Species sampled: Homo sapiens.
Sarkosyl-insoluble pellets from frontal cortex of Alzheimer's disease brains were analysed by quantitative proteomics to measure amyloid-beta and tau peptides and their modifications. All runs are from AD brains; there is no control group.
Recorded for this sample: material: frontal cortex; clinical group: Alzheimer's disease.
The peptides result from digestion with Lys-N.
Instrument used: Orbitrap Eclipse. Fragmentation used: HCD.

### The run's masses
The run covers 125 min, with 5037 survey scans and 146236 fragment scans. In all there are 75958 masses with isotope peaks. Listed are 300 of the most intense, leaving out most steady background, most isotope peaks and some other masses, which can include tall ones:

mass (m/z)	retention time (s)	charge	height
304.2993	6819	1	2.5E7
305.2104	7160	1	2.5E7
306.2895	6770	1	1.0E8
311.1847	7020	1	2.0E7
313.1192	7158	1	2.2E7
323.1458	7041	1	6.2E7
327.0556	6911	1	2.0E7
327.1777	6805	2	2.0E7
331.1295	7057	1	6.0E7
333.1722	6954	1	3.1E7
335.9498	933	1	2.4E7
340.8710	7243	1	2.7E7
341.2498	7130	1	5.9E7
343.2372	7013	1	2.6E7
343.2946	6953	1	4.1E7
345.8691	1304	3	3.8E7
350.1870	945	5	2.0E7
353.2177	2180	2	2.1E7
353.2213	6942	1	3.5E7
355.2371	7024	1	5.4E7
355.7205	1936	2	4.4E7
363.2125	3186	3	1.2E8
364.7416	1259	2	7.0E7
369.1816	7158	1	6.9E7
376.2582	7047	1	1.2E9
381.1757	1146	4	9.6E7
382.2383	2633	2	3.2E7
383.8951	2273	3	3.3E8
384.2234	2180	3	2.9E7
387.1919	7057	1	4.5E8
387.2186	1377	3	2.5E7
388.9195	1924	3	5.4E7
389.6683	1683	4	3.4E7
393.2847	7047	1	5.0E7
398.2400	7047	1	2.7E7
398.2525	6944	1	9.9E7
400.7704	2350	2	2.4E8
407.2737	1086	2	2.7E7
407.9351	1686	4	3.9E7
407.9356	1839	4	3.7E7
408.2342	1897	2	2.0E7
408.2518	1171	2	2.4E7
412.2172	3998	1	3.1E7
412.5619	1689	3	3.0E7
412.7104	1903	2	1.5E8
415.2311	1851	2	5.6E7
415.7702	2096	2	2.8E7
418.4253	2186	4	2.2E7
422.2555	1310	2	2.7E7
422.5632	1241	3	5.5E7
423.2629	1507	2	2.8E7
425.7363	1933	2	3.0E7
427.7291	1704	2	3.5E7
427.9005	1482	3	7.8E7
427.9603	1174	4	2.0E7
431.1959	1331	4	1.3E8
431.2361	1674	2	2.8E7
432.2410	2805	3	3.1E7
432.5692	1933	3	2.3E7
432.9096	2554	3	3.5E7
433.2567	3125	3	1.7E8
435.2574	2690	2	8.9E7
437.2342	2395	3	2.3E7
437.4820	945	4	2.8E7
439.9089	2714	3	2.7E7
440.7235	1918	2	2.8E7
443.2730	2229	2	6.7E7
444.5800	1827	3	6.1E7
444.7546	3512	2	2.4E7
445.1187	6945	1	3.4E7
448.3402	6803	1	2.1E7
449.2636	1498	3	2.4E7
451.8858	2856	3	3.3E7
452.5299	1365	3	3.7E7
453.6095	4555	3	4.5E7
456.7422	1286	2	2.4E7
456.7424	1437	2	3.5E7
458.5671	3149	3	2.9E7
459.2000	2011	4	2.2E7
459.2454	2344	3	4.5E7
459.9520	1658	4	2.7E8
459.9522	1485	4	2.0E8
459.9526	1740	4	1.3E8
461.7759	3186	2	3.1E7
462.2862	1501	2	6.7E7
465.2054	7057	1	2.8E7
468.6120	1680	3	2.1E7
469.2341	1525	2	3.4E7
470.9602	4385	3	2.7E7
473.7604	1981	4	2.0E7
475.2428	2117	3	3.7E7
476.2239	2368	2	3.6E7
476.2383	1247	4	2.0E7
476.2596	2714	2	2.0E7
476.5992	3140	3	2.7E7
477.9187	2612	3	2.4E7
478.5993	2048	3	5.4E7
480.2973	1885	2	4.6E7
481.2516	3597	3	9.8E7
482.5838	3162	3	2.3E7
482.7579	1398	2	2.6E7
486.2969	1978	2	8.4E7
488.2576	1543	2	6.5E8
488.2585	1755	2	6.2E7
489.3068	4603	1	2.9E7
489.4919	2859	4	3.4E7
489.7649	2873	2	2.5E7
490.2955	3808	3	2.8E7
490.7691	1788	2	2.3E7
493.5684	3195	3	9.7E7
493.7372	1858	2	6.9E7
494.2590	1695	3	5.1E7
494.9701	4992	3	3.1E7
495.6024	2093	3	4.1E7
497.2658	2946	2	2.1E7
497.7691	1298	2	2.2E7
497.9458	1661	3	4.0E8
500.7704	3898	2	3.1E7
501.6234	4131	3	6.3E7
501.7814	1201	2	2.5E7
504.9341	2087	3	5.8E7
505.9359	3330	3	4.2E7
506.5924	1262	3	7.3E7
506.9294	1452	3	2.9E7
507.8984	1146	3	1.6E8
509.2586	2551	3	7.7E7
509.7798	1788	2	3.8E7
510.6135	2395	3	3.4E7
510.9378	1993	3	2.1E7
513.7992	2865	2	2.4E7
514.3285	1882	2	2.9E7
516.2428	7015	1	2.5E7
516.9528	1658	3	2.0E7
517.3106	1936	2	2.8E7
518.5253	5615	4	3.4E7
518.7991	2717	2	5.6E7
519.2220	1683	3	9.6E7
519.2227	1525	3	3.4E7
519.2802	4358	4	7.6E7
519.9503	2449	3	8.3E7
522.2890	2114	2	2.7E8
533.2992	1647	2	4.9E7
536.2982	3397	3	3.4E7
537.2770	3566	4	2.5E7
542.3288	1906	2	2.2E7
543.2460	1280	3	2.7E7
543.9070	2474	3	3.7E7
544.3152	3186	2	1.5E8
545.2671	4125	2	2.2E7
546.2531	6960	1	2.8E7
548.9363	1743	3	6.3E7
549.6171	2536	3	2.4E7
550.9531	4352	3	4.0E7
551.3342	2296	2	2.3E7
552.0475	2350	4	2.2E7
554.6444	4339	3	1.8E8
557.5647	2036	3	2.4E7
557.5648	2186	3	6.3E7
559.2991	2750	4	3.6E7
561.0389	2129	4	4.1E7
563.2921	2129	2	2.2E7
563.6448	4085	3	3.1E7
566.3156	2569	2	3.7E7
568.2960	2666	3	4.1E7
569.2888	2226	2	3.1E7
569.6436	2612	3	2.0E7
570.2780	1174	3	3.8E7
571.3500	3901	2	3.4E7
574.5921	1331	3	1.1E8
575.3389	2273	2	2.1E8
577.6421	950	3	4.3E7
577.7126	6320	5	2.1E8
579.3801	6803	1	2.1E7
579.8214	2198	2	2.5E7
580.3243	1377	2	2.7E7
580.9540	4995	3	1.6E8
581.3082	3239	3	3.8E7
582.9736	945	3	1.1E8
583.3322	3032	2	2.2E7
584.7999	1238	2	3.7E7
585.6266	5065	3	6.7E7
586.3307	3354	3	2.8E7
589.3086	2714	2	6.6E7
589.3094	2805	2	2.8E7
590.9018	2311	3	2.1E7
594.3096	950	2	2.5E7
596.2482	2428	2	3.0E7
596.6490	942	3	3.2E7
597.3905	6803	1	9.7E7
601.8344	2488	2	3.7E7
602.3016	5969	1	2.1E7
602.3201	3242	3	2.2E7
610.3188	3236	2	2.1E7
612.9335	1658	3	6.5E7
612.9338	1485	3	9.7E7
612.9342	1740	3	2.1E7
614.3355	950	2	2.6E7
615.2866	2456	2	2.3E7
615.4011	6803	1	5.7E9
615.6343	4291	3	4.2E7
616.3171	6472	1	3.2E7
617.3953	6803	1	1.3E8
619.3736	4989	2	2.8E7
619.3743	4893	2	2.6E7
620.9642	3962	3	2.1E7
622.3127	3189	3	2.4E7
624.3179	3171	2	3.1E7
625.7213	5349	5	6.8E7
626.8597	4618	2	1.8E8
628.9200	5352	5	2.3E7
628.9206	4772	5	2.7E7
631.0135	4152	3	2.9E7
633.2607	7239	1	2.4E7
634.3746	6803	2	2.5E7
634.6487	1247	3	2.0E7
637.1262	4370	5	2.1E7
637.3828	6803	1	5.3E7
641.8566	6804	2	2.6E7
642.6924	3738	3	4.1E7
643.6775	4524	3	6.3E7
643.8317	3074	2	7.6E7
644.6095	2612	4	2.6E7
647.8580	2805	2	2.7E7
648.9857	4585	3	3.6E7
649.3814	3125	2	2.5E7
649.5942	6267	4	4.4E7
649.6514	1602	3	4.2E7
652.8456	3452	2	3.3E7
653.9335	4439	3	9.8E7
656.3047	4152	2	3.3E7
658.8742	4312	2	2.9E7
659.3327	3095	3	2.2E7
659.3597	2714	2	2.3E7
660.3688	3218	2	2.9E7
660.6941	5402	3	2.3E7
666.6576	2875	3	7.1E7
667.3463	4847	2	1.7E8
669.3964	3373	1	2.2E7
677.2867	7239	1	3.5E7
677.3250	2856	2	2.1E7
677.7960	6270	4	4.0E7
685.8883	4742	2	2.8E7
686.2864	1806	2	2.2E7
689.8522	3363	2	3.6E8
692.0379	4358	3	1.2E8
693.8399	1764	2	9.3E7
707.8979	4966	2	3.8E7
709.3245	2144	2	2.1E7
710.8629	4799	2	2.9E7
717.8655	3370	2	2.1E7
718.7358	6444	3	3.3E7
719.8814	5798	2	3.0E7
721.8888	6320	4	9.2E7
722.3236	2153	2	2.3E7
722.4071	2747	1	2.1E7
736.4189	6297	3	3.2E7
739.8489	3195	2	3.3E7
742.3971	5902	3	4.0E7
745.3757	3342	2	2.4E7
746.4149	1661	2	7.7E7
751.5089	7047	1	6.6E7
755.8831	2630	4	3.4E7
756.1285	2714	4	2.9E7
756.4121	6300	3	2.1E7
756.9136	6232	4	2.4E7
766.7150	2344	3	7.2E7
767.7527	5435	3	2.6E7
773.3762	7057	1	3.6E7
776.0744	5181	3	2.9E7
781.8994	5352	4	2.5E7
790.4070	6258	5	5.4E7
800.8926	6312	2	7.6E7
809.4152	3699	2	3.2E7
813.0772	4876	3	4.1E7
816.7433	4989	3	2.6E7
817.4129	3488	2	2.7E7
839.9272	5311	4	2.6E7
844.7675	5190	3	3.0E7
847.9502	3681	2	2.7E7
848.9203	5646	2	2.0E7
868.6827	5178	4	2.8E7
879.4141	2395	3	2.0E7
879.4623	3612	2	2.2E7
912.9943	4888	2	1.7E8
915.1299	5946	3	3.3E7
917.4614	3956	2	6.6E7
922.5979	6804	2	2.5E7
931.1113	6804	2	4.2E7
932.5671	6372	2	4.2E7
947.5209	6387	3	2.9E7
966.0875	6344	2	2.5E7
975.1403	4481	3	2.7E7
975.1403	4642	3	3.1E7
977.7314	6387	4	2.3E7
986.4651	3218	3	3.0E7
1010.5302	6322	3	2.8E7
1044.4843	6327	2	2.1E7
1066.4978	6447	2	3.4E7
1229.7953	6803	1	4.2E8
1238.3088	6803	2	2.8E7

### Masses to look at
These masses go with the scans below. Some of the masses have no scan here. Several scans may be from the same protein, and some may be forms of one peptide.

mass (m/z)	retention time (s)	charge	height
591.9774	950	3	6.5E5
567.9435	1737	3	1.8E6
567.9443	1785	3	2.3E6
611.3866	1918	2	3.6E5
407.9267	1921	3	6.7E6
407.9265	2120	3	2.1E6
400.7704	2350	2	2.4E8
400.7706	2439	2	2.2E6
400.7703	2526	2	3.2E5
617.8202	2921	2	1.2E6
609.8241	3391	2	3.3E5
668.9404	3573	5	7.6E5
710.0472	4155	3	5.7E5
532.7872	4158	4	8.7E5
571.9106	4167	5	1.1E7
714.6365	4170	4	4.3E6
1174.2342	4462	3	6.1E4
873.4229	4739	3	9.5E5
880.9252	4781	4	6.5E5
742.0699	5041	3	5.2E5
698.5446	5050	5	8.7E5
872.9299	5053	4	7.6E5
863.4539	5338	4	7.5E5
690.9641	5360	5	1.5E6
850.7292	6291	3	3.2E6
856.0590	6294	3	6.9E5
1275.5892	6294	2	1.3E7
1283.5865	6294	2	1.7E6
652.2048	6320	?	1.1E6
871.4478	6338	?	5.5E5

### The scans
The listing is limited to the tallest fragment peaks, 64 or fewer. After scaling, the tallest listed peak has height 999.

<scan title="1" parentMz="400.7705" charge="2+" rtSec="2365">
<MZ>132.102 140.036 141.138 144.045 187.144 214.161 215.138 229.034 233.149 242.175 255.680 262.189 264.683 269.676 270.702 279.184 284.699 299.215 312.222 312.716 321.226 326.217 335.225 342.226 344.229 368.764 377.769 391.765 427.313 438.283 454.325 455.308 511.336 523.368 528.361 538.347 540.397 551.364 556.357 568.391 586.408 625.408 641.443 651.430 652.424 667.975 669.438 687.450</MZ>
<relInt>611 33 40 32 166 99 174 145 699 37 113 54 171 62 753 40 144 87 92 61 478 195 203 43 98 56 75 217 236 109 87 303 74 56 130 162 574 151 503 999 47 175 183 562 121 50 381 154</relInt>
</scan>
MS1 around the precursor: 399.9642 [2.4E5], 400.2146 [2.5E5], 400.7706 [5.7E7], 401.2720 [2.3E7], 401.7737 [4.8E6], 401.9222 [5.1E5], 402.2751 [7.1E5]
Likeliest peptide: KRGILTL
Probability: 0.70
Also possible: another sequence or form [0.30]
From: Actin, cytoplasmic 2 (ACTG1, P63261) (or a close relative), if the peptide is right
Assigned peaks: {"568.391": "b5", "233.149": "y2", "132.102": "y1", "540.397": "a5", "651.430": "b6-H2O", "669.438": "b6", "455.308": "b4", "427.313": "a4", "391.765": "parent-H2O^2+", "335.225": "b6^2+", "326.217": "b6-H2O^2+", "641.443": "a6", "215.138": "y2-H2O", "551.364": "b5-NH3", "284.699": "b5^2+", "438.283": "b4-NH3", "342.226": "b3"}

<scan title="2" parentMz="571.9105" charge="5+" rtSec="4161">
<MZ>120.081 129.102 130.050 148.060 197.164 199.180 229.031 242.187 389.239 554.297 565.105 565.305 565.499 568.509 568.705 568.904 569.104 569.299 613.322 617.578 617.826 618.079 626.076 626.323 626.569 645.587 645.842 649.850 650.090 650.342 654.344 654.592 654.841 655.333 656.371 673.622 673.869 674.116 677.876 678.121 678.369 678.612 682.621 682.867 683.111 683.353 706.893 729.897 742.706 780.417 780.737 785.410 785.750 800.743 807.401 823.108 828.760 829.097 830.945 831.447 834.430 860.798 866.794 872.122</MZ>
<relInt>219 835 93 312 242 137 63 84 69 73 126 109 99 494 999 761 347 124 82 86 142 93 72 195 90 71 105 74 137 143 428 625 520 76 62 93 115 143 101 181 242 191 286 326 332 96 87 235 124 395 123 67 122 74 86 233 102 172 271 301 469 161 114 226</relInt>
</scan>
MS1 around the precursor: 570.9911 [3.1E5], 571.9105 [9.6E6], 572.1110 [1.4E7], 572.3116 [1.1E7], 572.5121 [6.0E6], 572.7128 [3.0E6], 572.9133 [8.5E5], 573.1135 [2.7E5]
Likeliest peptide: KILTERGYSFTTTAEREIVRDIKE
Probability: 0.90
From: Actin, cytoplasmic 2 (ACTG1, P63261) (or a close relative)
Assigned peaks: {"568.705": "parent-NH3^5+ 13C", "568.904": "parent-NH3^5+ 13C2", "568.509": "parent-NH3^5+", "834.430": "y21^3+", "780.417": "y13^2+", "569.104": "parent-NH3^5+ 13C3", "148.060": "y1", "831.447": "y14^2+ 13C", "830.945": "y14^2+", "729.897": "y12^2+", "823.108": "b21^3+", "872.122": "y22^3+", "120.081": "Imm-F", "860.798": "b22^3+", "130.050": "y1-H2O", "242.187": "b2", "800.743": "y20^3+", "554.297": "y14^3+", "389.239": "y3", "785.410": "b14^2+"}

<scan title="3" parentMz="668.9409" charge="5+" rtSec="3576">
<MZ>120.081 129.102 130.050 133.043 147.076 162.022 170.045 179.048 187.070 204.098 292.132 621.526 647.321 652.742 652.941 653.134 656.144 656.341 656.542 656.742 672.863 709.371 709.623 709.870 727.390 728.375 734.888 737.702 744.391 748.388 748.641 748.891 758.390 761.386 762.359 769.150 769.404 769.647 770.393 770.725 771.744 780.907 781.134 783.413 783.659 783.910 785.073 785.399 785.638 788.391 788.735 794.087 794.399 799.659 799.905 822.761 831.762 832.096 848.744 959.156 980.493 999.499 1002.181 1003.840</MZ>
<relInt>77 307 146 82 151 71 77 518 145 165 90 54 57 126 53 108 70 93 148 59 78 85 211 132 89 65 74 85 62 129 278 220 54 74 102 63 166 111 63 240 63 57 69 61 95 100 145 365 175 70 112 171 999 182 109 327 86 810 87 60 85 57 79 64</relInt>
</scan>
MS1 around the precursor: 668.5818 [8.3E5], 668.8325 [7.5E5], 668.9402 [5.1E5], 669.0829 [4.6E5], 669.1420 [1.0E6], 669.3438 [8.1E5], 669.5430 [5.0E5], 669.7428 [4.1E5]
Likeliest peptide: KAGFAGDDAPRAVFPSIVGRPRHQGVM(ox)VGM(ox)GQ
Probability: 0.60
Also possible: another sequence or form [0.40]
From: Actin, cytoplasmic 2 (ACTG1, P63261) (or a close relative), if the peptide is right
Assigned peaks: {"794.399": "b16^2+", "785.399": "b16-H2O^2+", "204.098": "y2", "147.076": "y1", "656.542": "parent-CH4SO^5+ 13C2", "130.050": "y1-NH3", "187.070": "y2-NH3", "656.341": "parent-CH4SO^5+ 13C", "120.081": "b3-H2O^2+", "656.144": "parent-CH4SO^5+", "656.742": "parent-CH4SO^5+ 13C3", "647.321": "b7"}

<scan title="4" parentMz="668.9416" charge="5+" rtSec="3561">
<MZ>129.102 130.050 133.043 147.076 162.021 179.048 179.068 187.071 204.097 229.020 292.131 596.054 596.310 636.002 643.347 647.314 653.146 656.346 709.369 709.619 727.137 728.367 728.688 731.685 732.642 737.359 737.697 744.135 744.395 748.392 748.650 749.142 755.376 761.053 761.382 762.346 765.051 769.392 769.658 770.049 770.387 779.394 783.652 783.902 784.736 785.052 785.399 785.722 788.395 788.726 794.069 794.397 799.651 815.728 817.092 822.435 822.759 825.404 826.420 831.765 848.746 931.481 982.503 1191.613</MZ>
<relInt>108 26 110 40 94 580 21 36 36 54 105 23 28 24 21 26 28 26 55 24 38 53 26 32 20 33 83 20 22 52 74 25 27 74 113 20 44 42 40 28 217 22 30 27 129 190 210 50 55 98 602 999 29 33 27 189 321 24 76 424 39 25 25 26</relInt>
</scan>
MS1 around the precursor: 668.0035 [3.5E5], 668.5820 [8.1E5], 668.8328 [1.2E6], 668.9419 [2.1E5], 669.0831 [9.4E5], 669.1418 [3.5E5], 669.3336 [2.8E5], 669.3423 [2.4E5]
Likeliest peptide: KAGFAGDDAPRAVFPSIVGRPRHQGVM(ox)VGM(ox)GQ
Probability: 0.60
Also possible: another sequence or form [0.40]
From: Actin, cytoplasmic 2 (ACTG1, P63261) (or a close relative), if the peptide is right
Assigned peaks: {"794.397": "b16^2+", "785.399": "b16-H2O^2+", "147.076": "y1", "187.071": "y2-NH3", "204.097": "y2", "130.050": "y1-NH3", "647.314": "b7", "762.346": "b8"}

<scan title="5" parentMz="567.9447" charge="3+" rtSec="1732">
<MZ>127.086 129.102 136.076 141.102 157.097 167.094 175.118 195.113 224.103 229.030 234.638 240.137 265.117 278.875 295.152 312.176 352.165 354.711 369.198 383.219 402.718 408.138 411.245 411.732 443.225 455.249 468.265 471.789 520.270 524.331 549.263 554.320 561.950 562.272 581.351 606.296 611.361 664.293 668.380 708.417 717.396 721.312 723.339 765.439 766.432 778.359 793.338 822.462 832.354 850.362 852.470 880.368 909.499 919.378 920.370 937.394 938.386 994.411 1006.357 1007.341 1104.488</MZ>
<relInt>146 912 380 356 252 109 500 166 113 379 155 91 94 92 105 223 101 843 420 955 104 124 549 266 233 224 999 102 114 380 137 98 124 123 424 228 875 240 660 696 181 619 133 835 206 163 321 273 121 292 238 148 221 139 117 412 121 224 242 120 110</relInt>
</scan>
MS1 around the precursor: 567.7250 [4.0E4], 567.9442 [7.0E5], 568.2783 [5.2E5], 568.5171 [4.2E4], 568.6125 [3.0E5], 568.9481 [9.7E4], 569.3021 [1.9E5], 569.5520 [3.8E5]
Likeliest peptide: KQEYDESGPSIVH(cam)R
Probability: 0.35
Also possible: KQE(cam)YDESGPSIVHR [0.25]; KQEYDE(cam)SGPSIVHR [0.05]; KQEYD(cam)ESGPSIVHR [0.05]; another sequence or form [0.30]
From: Actin, cytoplasmic 2 (ACTG1, P63261) (or a close relative), if the peptide is right
Assigned peaks (top candidate): {"468.265": "y3", "383.219": "y6^2+", "765.439": "y6", "668.380": "y5", "175.118": "y1", "581.351": "y4", "369.198": "y2", "937.394": "b8", "136.076": "Imm-Y", "793.338": "b6", "822.462": "y7", "411.732": "y7^2+", "664.293": "b5", "455.249": "y8^2+", "909.499": "y8", "778.359": "y13-H2O^2+", "234.638": "y3^2+", "880.368": "b7", "919.378": "b8-H2O", "549.263": "b4", "723.339": "y12^2+", "408.138": "int(EYD)", "561.950": "parent-H2O^3+", "562.272": "parent-NH3^3+", "920.370": "b8-NH3", "240.137": "b2-NH3"}

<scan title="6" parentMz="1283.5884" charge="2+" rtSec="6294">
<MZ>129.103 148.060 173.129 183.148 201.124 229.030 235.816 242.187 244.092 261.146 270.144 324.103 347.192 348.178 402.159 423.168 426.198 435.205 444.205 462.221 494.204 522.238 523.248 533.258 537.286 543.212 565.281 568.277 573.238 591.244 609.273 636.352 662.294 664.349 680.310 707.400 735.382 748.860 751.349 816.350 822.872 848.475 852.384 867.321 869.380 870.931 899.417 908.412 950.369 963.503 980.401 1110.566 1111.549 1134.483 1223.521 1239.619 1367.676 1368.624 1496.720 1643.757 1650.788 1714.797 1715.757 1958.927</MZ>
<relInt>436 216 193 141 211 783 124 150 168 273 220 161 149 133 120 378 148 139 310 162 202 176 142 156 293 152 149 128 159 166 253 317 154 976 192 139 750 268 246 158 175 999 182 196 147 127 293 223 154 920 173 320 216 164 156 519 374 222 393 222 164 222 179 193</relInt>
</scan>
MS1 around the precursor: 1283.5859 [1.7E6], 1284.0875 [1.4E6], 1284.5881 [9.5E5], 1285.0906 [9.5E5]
Likeliest peptide: KLC(cam)YVALDFEQEM(ox)ATAASSSSLE
Probability: 0.99
From: Actin, cytoplasmic 2 (ACTG1, P63261) (or a close relative)
Assigned peaks: {"848.475": "b7", "664.349": "b5", "963.503": "b8", "735.382": "b6", "1239.619": "b10", "1496.720": "b12", "423.168": "int(C(cam)YV)", "1367.676": "b11", "1110.566": "b9", "636.352": "a5", "537.286": "a4", "899.417": "b15-H2O^2+", "261.146": "y2", "748.860": "b12^2+", "609.273": "y6", "751.349": "y8", "908.412": "b15^2+", "1643.757": "b13", "1714.797": "b14", "148.060": "y1", "201.124": "int(SL)", "494.204": "int(C(cam)YVA)", "173.129": "int(SL-CO)", "680.310": "y7", "852.384": "y9", "522.238": "y5", "1650.788": "b14-CH4SO", "324.103": "int(C(cam)Y)", "662.294": "y7-H2O", "242.187": "b2", "565.281": "b4", "435.205": "y4", "348.178": "y3"}

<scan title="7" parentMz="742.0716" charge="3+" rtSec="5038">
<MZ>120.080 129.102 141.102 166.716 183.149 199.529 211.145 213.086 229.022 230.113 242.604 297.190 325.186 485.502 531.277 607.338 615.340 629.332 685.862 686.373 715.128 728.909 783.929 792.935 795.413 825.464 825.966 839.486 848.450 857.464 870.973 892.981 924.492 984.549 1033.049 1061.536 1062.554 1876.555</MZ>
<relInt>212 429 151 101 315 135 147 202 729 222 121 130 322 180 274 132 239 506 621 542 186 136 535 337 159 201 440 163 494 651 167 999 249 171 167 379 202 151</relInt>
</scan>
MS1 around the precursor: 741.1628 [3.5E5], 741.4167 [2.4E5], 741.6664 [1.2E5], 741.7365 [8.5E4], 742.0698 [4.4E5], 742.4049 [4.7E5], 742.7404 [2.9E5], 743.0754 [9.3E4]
Likeliest peptide: ELRVAPEEHPVLLTEAPLNP
Probability: 0.90
From: Actin, cytoplasmic 2 (ACTG1, P63261) (or a close relative)
Assigned peaks: {"892.981": "b16^2+", "857.464": "b15^2+", "783.929": "b14-H2O^2+", "629.332": "b11^2+", "848.450": "b15-H2O^2+", "1061.536": "b9", "792.935": "b14^2+", "325.186": "b6-NH3^2+", "183.149": "int(PL-CO)", "531.277": "b9^2+", "230.113": "y2", "213.086": "y2-NH3", "211.145": "int(PL)"}

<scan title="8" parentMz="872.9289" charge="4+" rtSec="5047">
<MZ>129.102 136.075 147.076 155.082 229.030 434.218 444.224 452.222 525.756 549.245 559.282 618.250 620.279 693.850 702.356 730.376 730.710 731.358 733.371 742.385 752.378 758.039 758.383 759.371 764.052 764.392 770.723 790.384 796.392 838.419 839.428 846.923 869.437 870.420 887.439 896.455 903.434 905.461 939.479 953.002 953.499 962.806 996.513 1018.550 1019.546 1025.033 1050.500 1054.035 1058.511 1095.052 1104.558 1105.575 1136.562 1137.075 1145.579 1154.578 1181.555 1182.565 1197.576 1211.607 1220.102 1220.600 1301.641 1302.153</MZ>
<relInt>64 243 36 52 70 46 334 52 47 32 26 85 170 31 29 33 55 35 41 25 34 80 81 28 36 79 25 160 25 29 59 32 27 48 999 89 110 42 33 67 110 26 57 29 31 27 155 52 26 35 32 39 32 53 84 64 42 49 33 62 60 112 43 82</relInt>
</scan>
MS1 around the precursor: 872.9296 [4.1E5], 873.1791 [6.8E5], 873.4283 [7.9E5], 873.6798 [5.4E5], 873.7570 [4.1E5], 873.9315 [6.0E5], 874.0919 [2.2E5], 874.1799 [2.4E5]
Likeliest peptide: KC(cam)DVDIRKDLYANTVLSGGTTMYPGIADRMQ
Probability: 0.99
From: Actin, cytoplasmic 2 (ACTG1, P63261) (or a close relative)
Assigned peaks: {"887.439": "b7", "444.224": "b7^2+", "136.075": "Imm-Y", "620.279": "y5", "790.384": "y7", "1050.500": "y9", "1220.600": "b22^2+ 13C", "953.499": "b16^2+ 13C", "896.455": "b15^2+", "618.250": "b5", "1145.579": "b21-H2O^2+", "1302.153": "b23^2+ 13C", "953.002": "b16^2+", "1154.578": "b21^2+", "1211.607": "b22-NH3^2+", "1220.102": "b22^2+", "996.513": "b17^2+", "155.082": "int(PG)", "1182.565": "y10 13C", "870.420": "b7-NH3", "525.756": "y9^2+", "434.218": "y3", "1301.641": "b23^2+", "1181.555": "y10", "733.371": "y6", "147.076": "y1", "1095.052": "b20-H2O^2+", "730.376": "b12-H2O^2+", "549.245": "y4", "846.923": "b14^2+", "838.419": "b14-NH3^2+", "1025.033": "b18^2+", "869.437": "b7-H2O", "796.392": "b13^2+"}

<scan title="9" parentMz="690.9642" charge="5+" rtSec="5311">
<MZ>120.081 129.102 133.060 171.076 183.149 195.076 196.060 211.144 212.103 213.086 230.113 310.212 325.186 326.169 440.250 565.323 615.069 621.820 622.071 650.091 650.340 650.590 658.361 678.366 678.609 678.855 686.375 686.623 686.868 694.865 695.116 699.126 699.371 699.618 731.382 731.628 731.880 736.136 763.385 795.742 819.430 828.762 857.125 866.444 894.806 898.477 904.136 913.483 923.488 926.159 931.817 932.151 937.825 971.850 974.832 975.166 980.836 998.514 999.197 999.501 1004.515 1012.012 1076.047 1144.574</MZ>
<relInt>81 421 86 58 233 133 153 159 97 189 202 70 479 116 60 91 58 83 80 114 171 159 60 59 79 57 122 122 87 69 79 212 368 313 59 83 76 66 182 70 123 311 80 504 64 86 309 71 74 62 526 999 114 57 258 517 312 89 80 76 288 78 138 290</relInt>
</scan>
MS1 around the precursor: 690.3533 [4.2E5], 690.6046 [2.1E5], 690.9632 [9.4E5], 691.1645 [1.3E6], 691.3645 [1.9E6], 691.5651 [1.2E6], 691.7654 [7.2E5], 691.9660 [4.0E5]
Likeliest peptide: KIWHHTFYNELRVAPEEHPVLLTEAPLNP
Probability: 0.90
From: Actin, cytoplasmic 2 (ACTG1, P63261) (or a close relative)
Assigned peaks: {"866.444": "b21^3+", "325.186": "y3-H2O", "980.836": "b24^3+", "828.762": "b20^3+", "904.136": "b22^3+", "1144.574": "b18^2+", "1004.515": "b25^3+", "230.113": "y2", "213.086": "y2-NH3", "763.385": "b18^3+", "1076.047": "b17^2+", "819.430": "y15-H2O^2+", "326.169": "y3-NH3", "937.825": "b23^3+", "212.103": "y2-H2O", "565.323": "b4", "898.477": "b14^2+", "120.081": "Imm-F", "913.483": "y17^2+", "310.212": "int(PVL)", "795.742": "b19^3+", "440.250": "y4"}

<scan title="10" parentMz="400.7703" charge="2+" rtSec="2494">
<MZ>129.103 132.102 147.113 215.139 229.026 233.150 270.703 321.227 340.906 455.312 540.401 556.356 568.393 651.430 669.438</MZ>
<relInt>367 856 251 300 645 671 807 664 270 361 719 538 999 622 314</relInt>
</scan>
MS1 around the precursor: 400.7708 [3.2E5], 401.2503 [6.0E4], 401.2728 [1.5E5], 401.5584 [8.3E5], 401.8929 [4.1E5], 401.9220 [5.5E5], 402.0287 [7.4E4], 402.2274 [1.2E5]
Likeliest peptide: KRGILTL
Probability: 0.60
Also possible: KRVALTI [0.20]; another sequence or form [0.20]
From: Actin, cytoplasmic 2 (ACTG1, P63261) (or a close relative), if the peptide is right
Assigned peaks (top candidate): {"568.393": "b5", "132.102": "y1", "540.401": "a5", "233.150": "y2", "651.430": "b6-H2O", "455.312": "b4", "669.438": "b6", "215.139": "y2-H2O"}

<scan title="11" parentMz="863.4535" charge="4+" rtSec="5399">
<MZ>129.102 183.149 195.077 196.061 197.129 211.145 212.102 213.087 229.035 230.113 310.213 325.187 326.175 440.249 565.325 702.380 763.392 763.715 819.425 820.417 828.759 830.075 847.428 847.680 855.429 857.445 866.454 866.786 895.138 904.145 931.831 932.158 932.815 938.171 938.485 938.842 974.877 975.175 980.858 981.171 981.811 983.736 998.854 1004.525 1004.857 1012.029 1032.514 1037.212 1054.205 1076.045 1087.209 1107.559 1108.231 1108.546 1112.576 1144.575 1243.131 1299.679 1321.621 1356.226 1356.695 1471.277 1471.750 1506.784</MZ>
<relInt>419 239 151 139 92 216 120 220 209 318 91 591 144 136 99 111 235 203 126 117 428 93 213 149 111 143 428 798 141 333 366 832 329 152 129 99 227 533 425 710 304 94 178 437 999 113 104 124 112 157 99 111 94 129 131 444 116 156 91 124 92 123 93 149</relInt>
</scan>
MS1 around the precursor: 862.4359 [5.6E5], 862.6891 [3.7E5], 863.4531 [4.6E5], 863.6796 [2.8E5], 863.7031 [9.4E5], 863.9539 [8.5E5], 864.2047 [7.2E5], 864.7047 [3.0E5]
The same neutral mass as scan 9, in a different charge state. The peaks in common include that scan's b18^3+, b20^3+, b21^3+, b22^3+, b24^3+, b25^3+, y2 and y4.
Likeliest peptide: KIWHHTFYNELRVAPEEHPVLLTEAPLNP
Probability: 0.90
From: Actin, cytoplasmic 2 (ACTG1, P63261) (or a close relative)
Assigned peaks: {"1004.857": "b25^3+ 13C", "866.786": "b21^3+ 13C", "325.187": "y3-H2O", "1144.575": "b18^2+", "1004.525": "b25^3+", "828.759": "b20^3+", "866.454": "b21^3+", "980.858": "b24^3+", "904.145": "b22^3+", "230.113": "y2", "763.392": "b18^3+", "213.087": "y2-NH3", "1076.045": "b17^2+", "326.175": "y3-NH3", "440.249": "y4", "1112.576": "b28^3+", "938.485": "b15-NH3^2+", "819.425": "y15-H2O^2+", "212.102": "y2-H2O", "855.429": "y16-NH3^2+", "702.380": "b5", "565.325": "b4", "1108.231": "y28^3+", "310.213": "int(PVL)"}

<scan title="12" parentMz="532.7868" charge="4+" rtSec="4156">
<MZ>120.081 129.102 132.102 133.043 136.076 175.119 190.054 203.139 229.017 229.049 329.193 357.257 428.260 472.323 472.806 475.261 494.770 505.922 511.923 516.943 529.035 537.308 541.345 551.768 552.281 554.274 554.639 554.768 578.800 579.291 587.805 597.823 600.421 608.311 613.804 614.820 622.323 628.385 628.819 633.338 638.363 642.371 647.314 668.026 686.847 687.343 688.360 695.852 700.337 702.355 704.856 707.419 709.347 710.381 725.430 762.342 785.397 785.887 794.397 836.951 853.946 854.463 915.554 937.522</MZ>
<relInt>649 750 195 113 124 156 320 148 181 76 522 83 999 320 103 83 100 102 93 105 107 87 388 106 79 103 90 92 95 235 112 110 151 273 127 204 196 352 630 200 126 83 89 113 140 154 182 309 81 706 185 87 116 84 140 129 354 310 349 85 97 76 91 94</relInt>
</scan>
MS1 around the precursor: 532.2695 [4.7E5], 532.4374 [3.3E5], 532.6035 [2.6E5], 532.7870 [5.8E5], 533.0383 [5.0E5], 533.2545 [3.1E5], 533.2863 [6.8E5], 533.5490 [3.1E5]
Likeliest peptide: KAGFAGDDAPRAVFPSIVGRP
Probability: 0.99
From: Actin, cytoplasmic 2 (ACTG1, P63261) (or a close relative)
Assigned peaks: {"428.260": "y4", "702.355": "b14^2+", "120.081": "b3-H2O^2+", "628.819": "b13^2+", "329.193": "y3", "541.345": "y5", "785.397": "b16-H2O^2+", "794.397": "b16^2+", "785.887": "b16-NH3^2+", "579.291": "b12^2+", "725.430": "y7", "762.342": "b8", "853.946": "y17-H2O^2+", "647.314": "b7", "707.419": "y7-H2O", "475.261": "b5"}

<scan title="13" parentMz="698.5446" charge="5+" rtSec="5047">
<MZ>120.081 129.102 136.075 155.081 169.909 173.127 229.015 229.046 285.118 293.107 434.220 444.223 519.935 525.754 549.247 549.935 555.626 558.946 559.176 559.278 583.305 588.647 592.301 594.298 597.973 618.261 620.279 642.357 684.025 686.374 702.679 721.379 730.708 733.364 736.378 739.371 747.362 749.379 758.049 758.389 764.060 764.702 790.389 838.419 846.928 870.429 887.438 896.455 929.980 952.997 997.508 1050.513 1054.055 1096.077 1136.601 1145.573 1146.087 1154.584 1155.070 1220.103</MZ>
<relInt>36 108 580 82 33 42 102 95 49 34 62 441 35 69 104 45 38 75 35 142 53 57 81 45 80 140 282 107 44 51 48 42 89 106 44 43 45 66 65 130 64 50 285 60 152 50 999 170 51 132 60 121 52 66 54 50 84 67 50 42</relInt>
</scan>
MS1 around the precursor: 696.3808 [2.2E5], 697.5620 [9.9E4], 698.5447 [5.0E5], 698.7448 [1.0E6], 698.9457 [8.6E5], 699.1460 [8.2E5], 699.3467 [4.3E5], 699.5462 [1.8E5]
The same neutral mass as scan 8, in a different charge state and at about the same time. Recurring here: scan 8's b22^2+, y3, y4, y5, y6, y7, y9 and y9^2+.
Likeliest peptide: KC(cam)DVDIRKDLYANTVLSGGTTMYPGIADRMQ
Probability: 0.99
From: Actin, cytoplasmic 2 (ACTG1, P63261) (or a close relative)
Assigned peaks: {"887.438": "b7", "136.075": "Imm-Y", "444.223": "b7^2+", "790.389": "y7", "620.279": "y5", "896.455": "b15^2+", "846.928": "b14^2+", "618.261": "b5", "952.997": "b16^2+", "1050.513": "y9", "733.364": "y6", "549.247": "y4", "1146.087": "b21-NH3^2+", "155.081": "int(PG)", "597.973": "b15^3+", "525.754": "y9^2+", "1154.584": "b21^2+", "434.220": "y3", "838.419": "b14-NH3^2+", "997.508": "b8-H2O", "1145.573": "b21-H2O^2+", "736.378": "b20^3+", "739.371": "b12^2+", "1220.103": "b22^2+"}

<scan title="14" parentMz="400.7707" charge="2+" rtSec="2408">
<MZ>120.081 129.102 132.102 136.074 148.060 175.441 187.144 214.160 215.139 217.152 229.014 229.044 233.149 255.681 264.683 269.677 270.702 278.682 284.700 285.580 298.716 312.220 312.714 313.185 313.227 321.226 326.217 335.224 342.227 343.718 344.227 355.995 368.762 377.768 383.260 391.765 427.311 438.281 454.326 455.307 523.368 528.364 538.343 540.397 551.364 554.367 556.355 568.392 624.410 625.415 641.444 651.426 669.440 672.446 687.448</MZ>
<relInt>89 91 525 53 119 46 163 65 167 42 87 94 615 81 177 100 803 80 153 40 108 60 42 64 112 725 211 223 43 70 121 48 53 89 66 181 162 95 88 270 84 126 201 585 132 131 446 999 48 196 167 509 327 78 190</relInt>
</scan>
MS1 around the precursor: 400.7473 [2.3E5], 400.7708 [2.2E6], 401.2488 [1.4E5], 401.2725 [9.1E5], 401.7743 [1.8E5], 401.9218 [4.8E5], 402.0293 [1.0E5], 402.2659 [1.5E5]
Likeliest peptide: KRGILTL
Probability: 0.75
Also possible: KRVALTI [0.05]; another sequence or form [0.20]
From: Actin, cytoplasmic 2 (ACTG1, P63261) (or a close relative), if the peptide is right
Assigned peaks (top candidate): {"568.392": "b5", "233.149": "y2", "540.397": "a5", "132.102": "y1", "651.426": "b6-H2O", "669.440": "b6", "455.307": "b4", "335.224": "b6^2+", "326.217": "b6-H2O^2+", "391.765": "parent-H2O^2+", "641.444": "a6", "215.139": "y2-H2O", "427.311": "a4", "284.700": "b5^2+", "551.364": "b5-NH3", "438.281": "b4-NH3", "672.446": "y6", "342.227": "b3"}

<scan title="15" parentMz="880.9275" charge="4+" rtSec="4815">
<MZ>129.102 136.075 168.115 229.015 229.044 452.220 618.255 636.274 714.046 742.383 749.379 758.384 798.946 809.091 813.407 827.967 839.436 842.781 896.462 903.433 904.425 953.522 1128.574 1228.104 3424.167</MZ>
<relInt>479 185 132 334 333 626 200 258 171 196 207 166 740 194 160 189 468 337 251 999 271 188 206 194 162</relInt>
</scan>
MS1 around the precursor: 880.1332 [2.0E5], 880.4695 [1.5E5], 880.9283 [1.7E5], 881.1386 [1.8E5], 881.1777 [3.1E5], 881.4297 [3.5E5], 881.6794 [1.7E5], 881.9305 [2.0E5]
Likeliest peptide: KC(cam)DVDIRKDLYANTVLSGGTTM(ox)YPGIADRM(ox)Q
Probability: 0.60
Also possible: another sequence or form [0.40]
From: Actin, cytoplasmic 2 (ACTG1, P63261) (or a close relative), if the peptide is right
Assigned peaks: {"903.433": "y8", "452.220": "y8^2+", "839.436": "y8-CH4SO", "636.274": "y5", "896.462": "b15^2+", "618.255": "b5", "742.383": "y7-CH4SO", "1228.104": "b22^2+", "136.075": "Imm-Y"}

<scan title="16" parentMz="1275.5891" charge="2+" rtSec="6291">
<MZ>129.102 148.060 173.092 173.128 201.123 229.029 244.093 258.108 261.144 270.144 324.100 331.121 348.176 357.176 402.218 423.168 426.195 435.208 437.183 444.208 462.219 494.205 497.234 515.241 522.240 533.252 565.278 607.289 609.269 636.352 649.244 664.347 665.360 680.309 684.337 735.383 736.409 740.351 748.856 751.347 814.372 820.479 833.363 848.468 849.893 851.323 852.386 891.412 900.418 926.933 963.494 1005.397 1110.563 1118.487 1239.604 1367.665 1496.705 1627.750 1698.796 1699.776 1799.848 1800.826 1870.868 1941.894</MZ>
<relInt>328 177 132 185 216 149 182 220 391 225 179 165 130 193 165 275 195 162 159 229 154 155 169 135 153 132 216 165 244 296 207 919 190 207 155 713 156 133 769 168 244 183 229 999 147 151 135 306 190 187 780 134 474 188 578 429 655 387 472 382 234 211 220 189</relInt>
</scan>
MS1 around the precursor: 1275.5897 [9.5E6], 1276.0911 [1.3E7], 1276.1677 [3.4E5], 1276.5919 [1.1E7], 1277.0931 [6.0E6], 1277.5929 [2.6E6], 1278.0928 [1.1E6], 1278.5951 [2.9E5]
Compared with scan 6, this peptide measures about 16.00 Da lighter. Recurring here: scan 6's y2, y3, y4, y5, y6, y7, y8 and y9. Shifted by that mass, divided by the ion's charge: that scan's b13 to 1627.750, b14 to 1698.796, b15^2+ to 900.418.
Likeliest peptide: KLC(cam)YVALDFEQEMATAASSSSLE
Probability: 0.99
From: Actin, cytoplasmic 2 (ACTG1, P63261) (or a close relative)
Assigned peaks: {"848.468": "b7", "664.347": "b5", "963.494": "b8", "748.856": "b12^2+", "735.383": "b6", "1496.705": "b12", "1239.604": "b10", "1110.563": "b9", "1698.796": "b14", "1367.665": "b11", "261.144": "y2", "1627.750": "b13", "891.412": "b15-H2O^2+", "636.352": "a5", "423.168": "int(C(cam)YV)", "814.372": "b13^2+", "609.269": "y6", "258.108": "int(EQ)", "1870.868": "b16", "201.123": "int(SL)", "565.278": "b4", "680.309": "y7", "900.418": "b15^2+", "1941.894": "b17", "926.933": "b16-H2O^2+", "173.128": "int(SL-CO)", "820.479": "a7", "324.100": "int(C(cam)Y)", "148.060": "y1", "751.347": "y8", "402.218": "b3", "435.208": "y4", "437.183": "int(LC(cam)Y)", "684.337": "b11^2+", "494.205": "int(C(cam)YVA)", "522.240": "y5", "849.893": "b14^2+", "852.386": "y9", "740.351": "b12-NH3^2+", "173.092": "int(AT)", "348.176": "y3"}

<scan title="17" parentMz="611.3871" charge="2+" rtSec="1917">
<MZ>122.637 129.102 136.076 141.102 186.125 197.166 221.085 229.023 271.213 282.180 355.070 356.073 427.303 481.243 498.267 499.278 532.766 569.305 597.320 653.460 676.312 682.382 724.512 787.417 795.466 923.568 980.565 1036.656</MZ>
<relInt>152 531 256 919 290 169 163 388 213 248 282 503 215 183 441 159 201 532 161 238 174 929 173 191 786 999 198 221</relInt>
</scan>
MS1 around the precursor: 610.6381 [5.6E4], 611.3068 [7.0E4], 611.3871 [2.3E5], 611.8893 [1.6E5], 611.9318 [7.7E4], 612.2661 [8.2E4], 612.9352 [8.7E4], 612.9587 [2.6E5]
Likeliest peptide: (cam)-KIKIIAPPER
Probability: 0.55
Also possible: K(cam)IKIIAPPER [0.35]
From: Actin, cytoplasmic 2 (ACTG1, P63261) (or a close relative)
Assigned peaks (top candidate): {"923.568": "y8", "682.382": "y6", "795.466": "y7", "569.305": "y5", "498.267": "y4", "186.125": "b1", "282.180": "b2-NH3", "653.460": "b5", "1036.656": "y9", "427.303": "b3", "271.213": "a2", "481.243": "y4-NH3", "724.512": "b6"}

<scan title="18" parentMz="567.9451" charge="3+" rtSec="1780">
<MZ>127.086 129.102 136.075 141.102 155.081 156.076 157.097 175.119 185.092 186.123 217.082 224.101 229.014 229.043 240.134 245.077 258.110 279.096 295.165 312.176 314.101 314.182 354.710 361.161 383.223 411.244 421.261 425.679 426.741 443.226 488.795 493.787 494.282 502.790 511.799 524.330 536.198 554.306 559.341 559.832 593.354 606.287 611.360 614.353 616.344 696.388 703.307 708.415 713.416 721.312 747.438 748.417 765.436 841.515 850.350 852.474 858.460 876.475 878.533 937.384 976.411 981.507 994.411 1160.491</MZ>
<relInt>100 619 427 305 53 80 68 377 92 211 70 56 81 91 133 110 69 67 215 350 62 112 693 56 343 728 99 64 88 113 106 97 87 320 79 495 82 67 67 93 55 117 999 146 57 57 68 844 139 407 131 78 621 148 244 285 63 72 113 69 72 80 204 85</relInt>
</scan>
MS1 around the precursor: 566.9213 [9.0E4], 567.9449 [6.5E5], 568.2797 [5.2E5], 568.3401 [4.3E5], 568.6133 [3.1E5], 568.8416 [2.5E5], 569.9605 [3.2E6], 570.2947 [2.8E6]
Likeliest peptide: (cam)-KQEYDESGPSIVHR
Probability: 0.40
Also possible: KQE(cam)YDESGPSIVHR [0.35]; K(cam)QEYDESGPSIVHR [0.10]; another sequence or form [0.15]
From: Actin, cytoplasmic 2 (ACTG1, P63261) (or a close relative)
Assigned peaks (top candidate): {"611.360": "y5", "708.415": "y6", "411.244": "y3", "354.710": "y6^2+", "765.436": "y7", "524.330": "y4", "136.075": "Imm-Y", "721.312": "b5", "175.119": "y1", "312.176": "y2", "383.223": "y7^2+", "852.474": "y8", "850.350": "b6", "186.123": "b1", "994.411": "b8", "747.438": "y7-H2O", "606.287": "b4", "443.226": "b3", "314.182": "b2", "245.077": "int(DE)", "127.086": "int(GP-CO)", "185.092": "int(PS)", "426.741": "y8^2+", "1160.491": "b10-H2O", "536.198": "int(QEYD)", "981.507": "y9", "748.417": "y7-NH3", "976.411": "b8-H2O", "217.082": "int(ES)", "258.110": "int(QE)", "937.384": "b7", "157.097": "int(PS-CO)", "703.307": "b5-H2O", "279.096": "int(YD)", "425.679": "b6^2+", "361.161": "b5^2+", "593.354": "y5-H2O", "155.081": "int(GP)"}

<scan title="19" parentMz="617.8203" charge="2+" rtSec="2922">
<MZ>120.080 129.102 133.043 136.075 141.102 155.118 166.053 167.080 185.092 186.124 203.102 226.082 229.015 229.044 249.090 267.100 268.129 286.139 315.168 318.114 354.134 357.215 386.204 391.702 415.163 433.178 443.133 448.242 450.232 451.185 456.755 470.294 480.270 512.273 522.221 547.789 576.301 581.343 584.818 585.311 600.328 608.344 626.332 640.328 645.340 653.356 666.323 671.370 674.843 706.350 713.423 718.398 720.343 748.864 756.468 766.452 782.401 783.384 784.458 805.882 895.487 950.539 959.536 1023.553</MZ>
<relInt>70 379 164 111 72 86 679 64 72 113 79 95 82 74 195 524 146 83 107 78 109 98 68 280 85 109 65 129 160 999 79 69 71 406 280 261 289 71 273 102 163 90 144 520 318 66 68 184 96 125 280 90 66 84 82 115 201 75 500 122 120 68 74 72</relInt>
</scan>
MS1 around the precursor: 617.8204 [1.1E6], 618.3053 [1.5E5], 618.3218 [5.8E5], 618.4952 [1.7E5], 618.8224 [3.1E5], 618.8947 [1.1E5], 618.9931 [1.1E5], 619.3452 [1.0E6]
Likeliest peptide: (cam)-KEITALAPSTM(ox)
Probability: 0.40
Also possible: KE(cam)ITALAPSTM(ox) [0.35]; K(cam)EITALAPSTM(ox) [0.15]
From: Actin, cytoplasmic 2 (ACTG1, P63261) (or a close relative)
Assigned peaks (top candidate): {"451.185": "y4", "166.053": "y1", "267.100": "y2", "784.458": "b7", "512.273": "b4-NH3", "713.423": "b6", "522.221": "y5", "249.090": "y2-H2O", "600.328": "b5", "268.129": "int(PST-H2O)", "706.350": "y7", "766.452": "b7-H2O", "186.124": "b1", "433.178": "y4-H2O", "354.134": "y3", "315.168": "b2", "357.215": "b6^2+", "286.139": "int(PST)", "756.468": "a7", "203.102": "y2-CH4SO", "185.092": "int(PS)", "950.539": "b9-H2O", "167.080": "int(PS-H2O)"}

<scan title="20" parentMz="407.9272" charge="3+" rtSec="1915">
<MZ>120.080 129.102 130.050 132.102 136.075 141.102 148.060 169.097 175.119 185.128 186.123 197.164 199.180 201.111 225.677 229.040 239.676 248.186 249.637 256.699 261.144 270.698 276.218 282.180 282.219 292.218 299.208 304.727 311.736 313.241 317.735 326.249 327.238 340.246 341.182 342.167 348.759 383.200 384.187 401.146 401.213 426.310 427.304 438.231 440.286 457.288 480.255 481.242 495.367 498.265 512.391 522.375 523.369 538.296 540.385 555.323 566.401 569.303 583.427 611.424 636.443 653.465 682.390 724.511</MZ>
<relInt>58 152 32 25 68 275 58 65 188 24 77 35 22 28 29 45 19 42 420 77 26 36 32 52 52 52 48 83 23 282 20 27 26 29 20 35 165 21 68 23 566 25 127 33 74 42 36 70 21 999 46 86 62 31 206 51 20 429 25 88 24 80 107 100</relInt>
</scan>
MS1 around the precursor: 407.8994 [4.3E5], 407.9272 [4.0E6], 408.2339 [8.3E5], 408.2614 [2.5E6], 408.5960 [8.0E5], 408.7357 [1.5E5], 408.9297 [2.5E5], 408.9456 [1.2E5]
Likeliest peptide: (cam)-KIKIIAPPER
Probability: 0.80
Also possible: K(cam)IKIIAPPER [0.10]
From: Actin, cytoplasmic 2 (ACTG1, P63261) (or a close relative)
Assigned peaks (top candidate): {"498.265": "y4", "401.213": "y3", "569.303": "y5", "249.637": "y4^2+", "141.102": "b2-H2O^2+", "540.385": "b4", "175.119": "y1", "427.304": "b3", "682.390": "y6", "724.511": "b6", "522.375": "b4-H2O", "653.465": "b5", "186.123": "b1", "481.242": "y4-NH3", "384.187": "y3-NH3", "169.097": "int(AP)", "282.180": "b2-NH3", "299.208": "b2", "512.391": "a4", "480.255": "y4-H2O", "270.698": "b4^2+", "201.111": "y3^2+", "327.238": "b5^2+", "426.310": "int(KIIA)", "636.443": "b5-NH3", "185.128": "int(IA)", "383.200": "y3-H2O"}

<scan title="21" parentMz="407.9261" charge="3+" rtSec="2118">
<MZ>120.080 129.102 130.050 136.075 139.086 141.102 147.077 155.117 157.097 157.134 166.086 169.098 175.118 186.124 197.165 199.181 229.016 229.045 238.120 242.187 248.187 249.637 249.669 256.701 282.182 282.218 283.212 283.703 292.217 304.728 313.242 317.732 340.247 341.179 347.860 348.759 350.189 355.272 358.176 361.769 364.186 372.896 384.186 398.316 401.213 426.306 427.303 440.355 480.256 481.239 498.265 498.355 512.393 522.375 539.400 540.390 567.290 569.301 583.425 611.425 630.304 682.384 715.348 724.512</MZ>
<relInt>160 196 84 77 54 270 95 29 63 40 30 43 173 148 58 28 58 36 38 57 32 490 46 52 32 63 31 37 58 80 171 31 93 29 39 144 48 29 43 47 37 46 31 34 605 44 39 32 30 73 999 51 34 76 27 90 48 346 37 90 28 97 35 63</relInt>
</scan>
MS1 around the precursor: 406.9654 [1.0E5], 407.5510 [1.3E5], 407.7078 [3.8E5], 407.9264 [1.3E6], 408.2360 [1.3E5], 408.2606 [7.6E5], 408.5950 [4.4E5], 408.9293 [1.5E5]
Likeliest peptide: (cam)-KIKIIAPPER
Probability: 0.30
Also possible: K(cam)IKIIAPPER [0.20]; KIK(cam)IIAPPER [0.20]; another sequence or form [0.30]
From: Actin, cytoplasmic 2 (ACTG1, P63261) (or a close relative), if the peptide is right
Assigned peaks (top candidate): {"498.265": "y4", "401.213": "y3", "249.637": "y4^2+", "569.301": "y5", "141.102": "b2-H2O^2+", "175.118": "y1", "186.124": "b1", "682.384": "y6", "540.390": "b4", "522.375": "b4-H2O", "481.239": "y4-NH3", "724.512": "b6", "242.187": "int(IK)", "426.306": "int(KIIA)", "169.098": "int(AP)", "427.303": "b3", "512.393": "a4", "282.182": "b2-NH3", "384.186": "y3-NH3", "480.256": "y4-H2O", "355.272": "int(IKI)"}

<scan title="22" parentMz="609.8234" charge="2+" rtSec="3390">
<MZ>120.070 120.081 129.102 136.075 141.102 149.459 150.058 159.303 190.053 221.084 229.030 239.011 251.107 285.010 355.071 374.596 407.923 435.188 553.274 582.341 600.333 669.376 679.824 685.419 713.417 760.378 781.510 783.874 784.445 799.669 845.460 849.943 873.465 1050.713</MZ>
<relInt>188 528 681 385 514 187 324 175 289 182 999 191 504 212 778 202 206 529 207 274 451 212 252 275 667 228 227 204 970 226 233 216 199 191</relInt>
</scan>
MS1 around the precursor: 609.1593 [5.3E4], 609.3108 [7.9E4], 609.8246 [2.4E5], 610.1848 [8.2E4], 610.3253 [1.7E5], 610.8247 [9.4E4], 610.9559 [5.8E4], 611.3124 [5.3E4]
Likeliest peptide: KE(cam)ITALAPSTM
Probability: 0.60
Also possible: (cam)-KEITALAPSTM [0.10]; another sequence or form [0.30]
From: Actin, cytoplasmic 2 (ACTG1, P63261) (or a close relative), if the peptide is right
Assigned peaks (top candidate): {"784.445": "b7", "713.417": "b6", "435.188": "y4", "251.107": "y2", "600.333": "b5", "150.058": "y1", "685.419": "a6"}

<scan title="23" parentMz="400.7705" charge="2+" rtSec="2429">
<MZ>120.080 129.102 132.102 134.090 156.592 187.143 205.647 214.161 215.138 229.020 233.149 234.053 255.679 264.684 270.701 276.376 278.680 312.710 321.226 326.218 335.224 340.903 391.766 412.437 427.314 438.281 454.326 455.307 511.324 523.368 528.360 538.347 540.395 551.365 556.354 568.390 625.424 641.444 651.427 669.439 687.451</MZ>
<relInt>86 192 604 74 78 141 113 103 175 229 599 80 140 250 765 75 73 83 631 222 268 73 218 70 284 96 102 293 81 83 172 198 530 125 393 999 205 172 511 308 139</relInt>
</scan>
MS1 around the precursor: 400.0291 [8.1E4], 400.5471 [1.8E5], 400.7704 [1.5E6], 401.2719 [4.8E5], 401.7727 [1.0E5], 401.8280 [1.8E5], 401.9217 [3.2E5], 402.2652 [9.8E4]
Likeliest peptide: KRGILTL
Probability: 0.45
Also possible: KRVALTI [0.10]; another sequence or form [0.45]
From: Actin, cytoplasmic 2 (ACTG1, P63261) (or a close relative), if the peptide is right
Assigned peaks (top candidate): {"568.390": "b5", "132.102": "y1", "233.149": "y2", "540.395": "a5", "651.427": "b6-H2O", "669.439": "b6", "455.307": "b4", "427.314": "a4", "335.224": "b6^2+", "326.218": "b6-H2O^2+", "391.766": "parent-H2O^2+", "215.138": "y2-H2O", "641.444": "a6", "551.365": "b5-NH3", "438.281": "b4-NH3"}

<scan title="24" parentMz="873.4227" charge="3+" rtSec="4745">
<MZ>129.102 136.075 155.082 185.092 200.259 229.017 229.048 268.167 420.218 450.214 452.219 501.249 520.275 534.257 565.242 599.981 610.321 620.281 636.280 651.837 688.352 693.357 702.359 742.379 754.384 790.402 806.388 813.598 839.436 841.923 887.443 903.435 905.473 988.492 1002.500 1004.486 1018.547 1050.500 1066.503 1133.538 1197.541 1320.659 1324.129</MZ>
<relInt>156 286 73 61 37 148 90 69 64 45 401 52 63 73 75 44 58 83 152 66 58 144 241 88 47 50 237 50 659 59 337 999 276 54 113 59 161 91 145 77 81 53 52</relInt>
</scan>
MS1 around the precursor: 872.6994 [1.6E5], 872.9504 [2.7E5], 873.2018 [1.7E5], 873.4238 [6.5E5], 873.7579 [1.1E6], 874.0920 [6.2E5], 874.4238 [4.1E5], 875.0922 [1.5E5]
Likeliest peptide: KDLYANTVLSGGTTMYPGIADRM(ox)Q
Probability: 0.99
From: Actin, cytoplasmic 2 (ACTG1, P63261) (or a close relative)
Assigned peaks: {"903.435": "y8", "839.436": "y8-CH4SO", "452.219": "y8^2+", "136.075": "Imm-Y", "905.473": "b8", "702.359": "b14-H2O^2+", "806.388": "b7", "1018.547": "b9", "636.280": "y5", "1066.503": "y9", "1002.500": "y9-CH4SO", "742.379": "y7-CH4SO", "1197.541": "y10", "1133.538": "y10-CH4SO", "565.242": "y4", "155.082": "int(PG)", "268.167": "int(PGI)", "651.837": "b13-H2O^2+", "520.275": "b4", "610.321": "b12^2+", "1320.659": "b13", "450.214": "y3"}

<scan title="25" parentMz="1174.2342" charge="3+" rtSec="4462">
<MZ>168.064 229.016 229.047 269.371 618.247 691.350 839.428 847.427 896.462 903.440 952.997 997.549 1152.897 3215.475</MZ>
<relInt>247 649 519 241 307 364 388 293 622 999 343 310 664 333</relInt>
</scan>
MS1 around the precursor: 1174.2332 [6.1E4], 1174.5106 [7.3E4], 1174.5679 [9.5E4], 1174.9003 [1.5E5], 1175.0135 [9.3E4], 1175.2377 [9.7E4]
Relative to scan 13, this peptide measures about 31.99 Da heavier. The peaks in common include scan 13's b5, b15^2+ and b16^2+.
Likeliest peptide: KC(cam)DVDIRKDLYANTVLSGGTTM(ox)YPGIADRM(ox)Q
Probability: 0.60
Also possible: another sequence or form [0.40]
From: Actin, cytoplasmic 2 (ACTG1, P63261) (or a close relative), if the peptide is right
Assigned peaks: {"903.440": "y8", "1152.897": "parent-CH4SO^3+", "896.462": "b15^2+", "952.997": "b16^2+", "3215.475": "y29-NH3", "618.247": "b5"}

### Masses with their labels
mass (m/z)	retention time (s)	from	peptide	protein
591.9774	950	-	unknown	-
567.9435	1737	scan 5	KQEYDESGPSIVH(cam)R (only a guess)	ACTG1 (or a close relative), if the peptide is right
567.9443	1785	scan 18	(cam)-KQEYDESGPSIVHR (site uncertain)	ACTG1 (or a close relative)
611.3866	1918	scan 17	(cam)-KIKIIAPPER (site uncertain)	ACTG1 (or a close relative)
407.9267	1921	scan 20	(cam)-KIKIIAPPER (site uncertain)	ACTG1 (or a close relative)
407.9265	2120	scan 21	(cam)-KIKIIAPPER (only a guess)	ACTG1 (or a close relative), if the peptide is right
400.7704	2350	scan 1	KRGILTL (uncertain)	ACTG1 (or a close relative), if the peptide is right
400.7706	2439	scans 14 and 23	KRGILTL (uncertain)	ACTG1 (or a close relative), if the peptide is right
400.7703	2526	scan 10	KRGILTL (uncertain)	ACTG1 (or a close relative), if the peptide is right
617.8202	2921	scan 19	(cam)-KEITALAPSTM(ox) (site uncertain)	ACTG1 (or a close relative)
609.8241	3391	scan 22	KE(cam)ITALAPSTM (uncertain)	ACTG1 (or a close relative), if the peptide is right
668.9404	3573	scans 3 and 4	KAGFAGDDAPRAVFPSIVGRPRHQGVM(ox)VGM(ox)GQ (uncertain)	ACTG1 (or a close relative), if the peptide is right
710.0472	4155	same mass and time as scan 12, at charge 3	KAGFAGDDAPRAVFPSIVGRP	ACTG1 (or a close relative)
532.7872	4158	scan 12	KAGFAGDDAPRAVFPSIVGRP	ACTG1 (or a close relative)
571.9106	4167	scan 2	KILTERGYSFTTTAEREIVRDIKE	ACTG1 (or a close relative)
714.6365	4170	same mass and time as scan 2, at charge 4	KILTERGYSFTTTAEREIVRDIKE	ACTG1 (or a close relative)
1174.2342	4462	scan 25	KC(cam)DVDIRKDLYANTVLSGGTTM(ox)YPGIADRM(ox)Q (uncertain)	ACTG1 (or a close relative), if the peptide is right
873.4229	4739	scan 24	KDLYANTVLSGGTTMYPGIADRM(ox)Q	ACTG1 (or a close relative)
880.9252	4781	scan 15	KC(cam)DVDIRKDLYANTVLSGGTTM(ox)YPGIADRM(ox)Q (uncertain)	ACTG1 (or a close relative), if the peptide is right
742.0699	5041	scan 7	ELRVAPEEHPVLLTEAPLNP	ACTG1 (or a close relative)
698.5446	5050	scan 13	KC(cam)DVDIRKDLYANTVLSGGTTMYPGIADRMQ	ACTG1 (or a close relative)
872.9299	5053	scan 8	KC(cam)DVDIRKDLYANTVLSGGTTMYPGIADRMQ	ACTG1 (or a close relative)
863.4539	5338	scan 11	KIWHHTFYNELRVAPEEHPVLLTEAPLNP	ACTG1 (or a close relative)
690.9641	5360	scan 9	KIWHHTFYNELRVAPEEHPVLLTEAPLNP	ACTG1 (or a close relative)
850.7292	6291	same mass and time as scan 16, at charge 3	KLC(cam)YVALDFEQEMATAASSSSLE	ACTG1 (or a close relative)
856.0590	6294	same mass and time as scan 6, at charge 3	KLC(cam)YVALDFEQEM(ox)ATAASSSSLE	ACTG1 (or a close relative)
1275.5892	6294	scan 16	KLC(cam)YVALDFEQEMATAASSSSLE	ACTG1 (or a close relative)
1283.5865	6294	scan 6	KLC(cam)YVALDFEQEM(ox)ATAASSSSLE	ACTG1 (or a close relative)
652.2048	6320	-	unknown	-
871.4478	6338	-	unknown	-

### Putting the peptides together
- Scans 2, 6, 7, 8, 9, 11, 12, 13, 16, 17, 18, 19, 20 and 24: 10 peptides of Actin, cytoplasmic 2 (ACTG1, P63261). These scans cover residues 18-38, 84-112, 191-237, 284-335 and 359-372 of its 375 residues. Each could also come from a close relative. Scans 1, 3, 4, 5, 10, 14, 15, 21, 22, 23 and 25 may belong here too.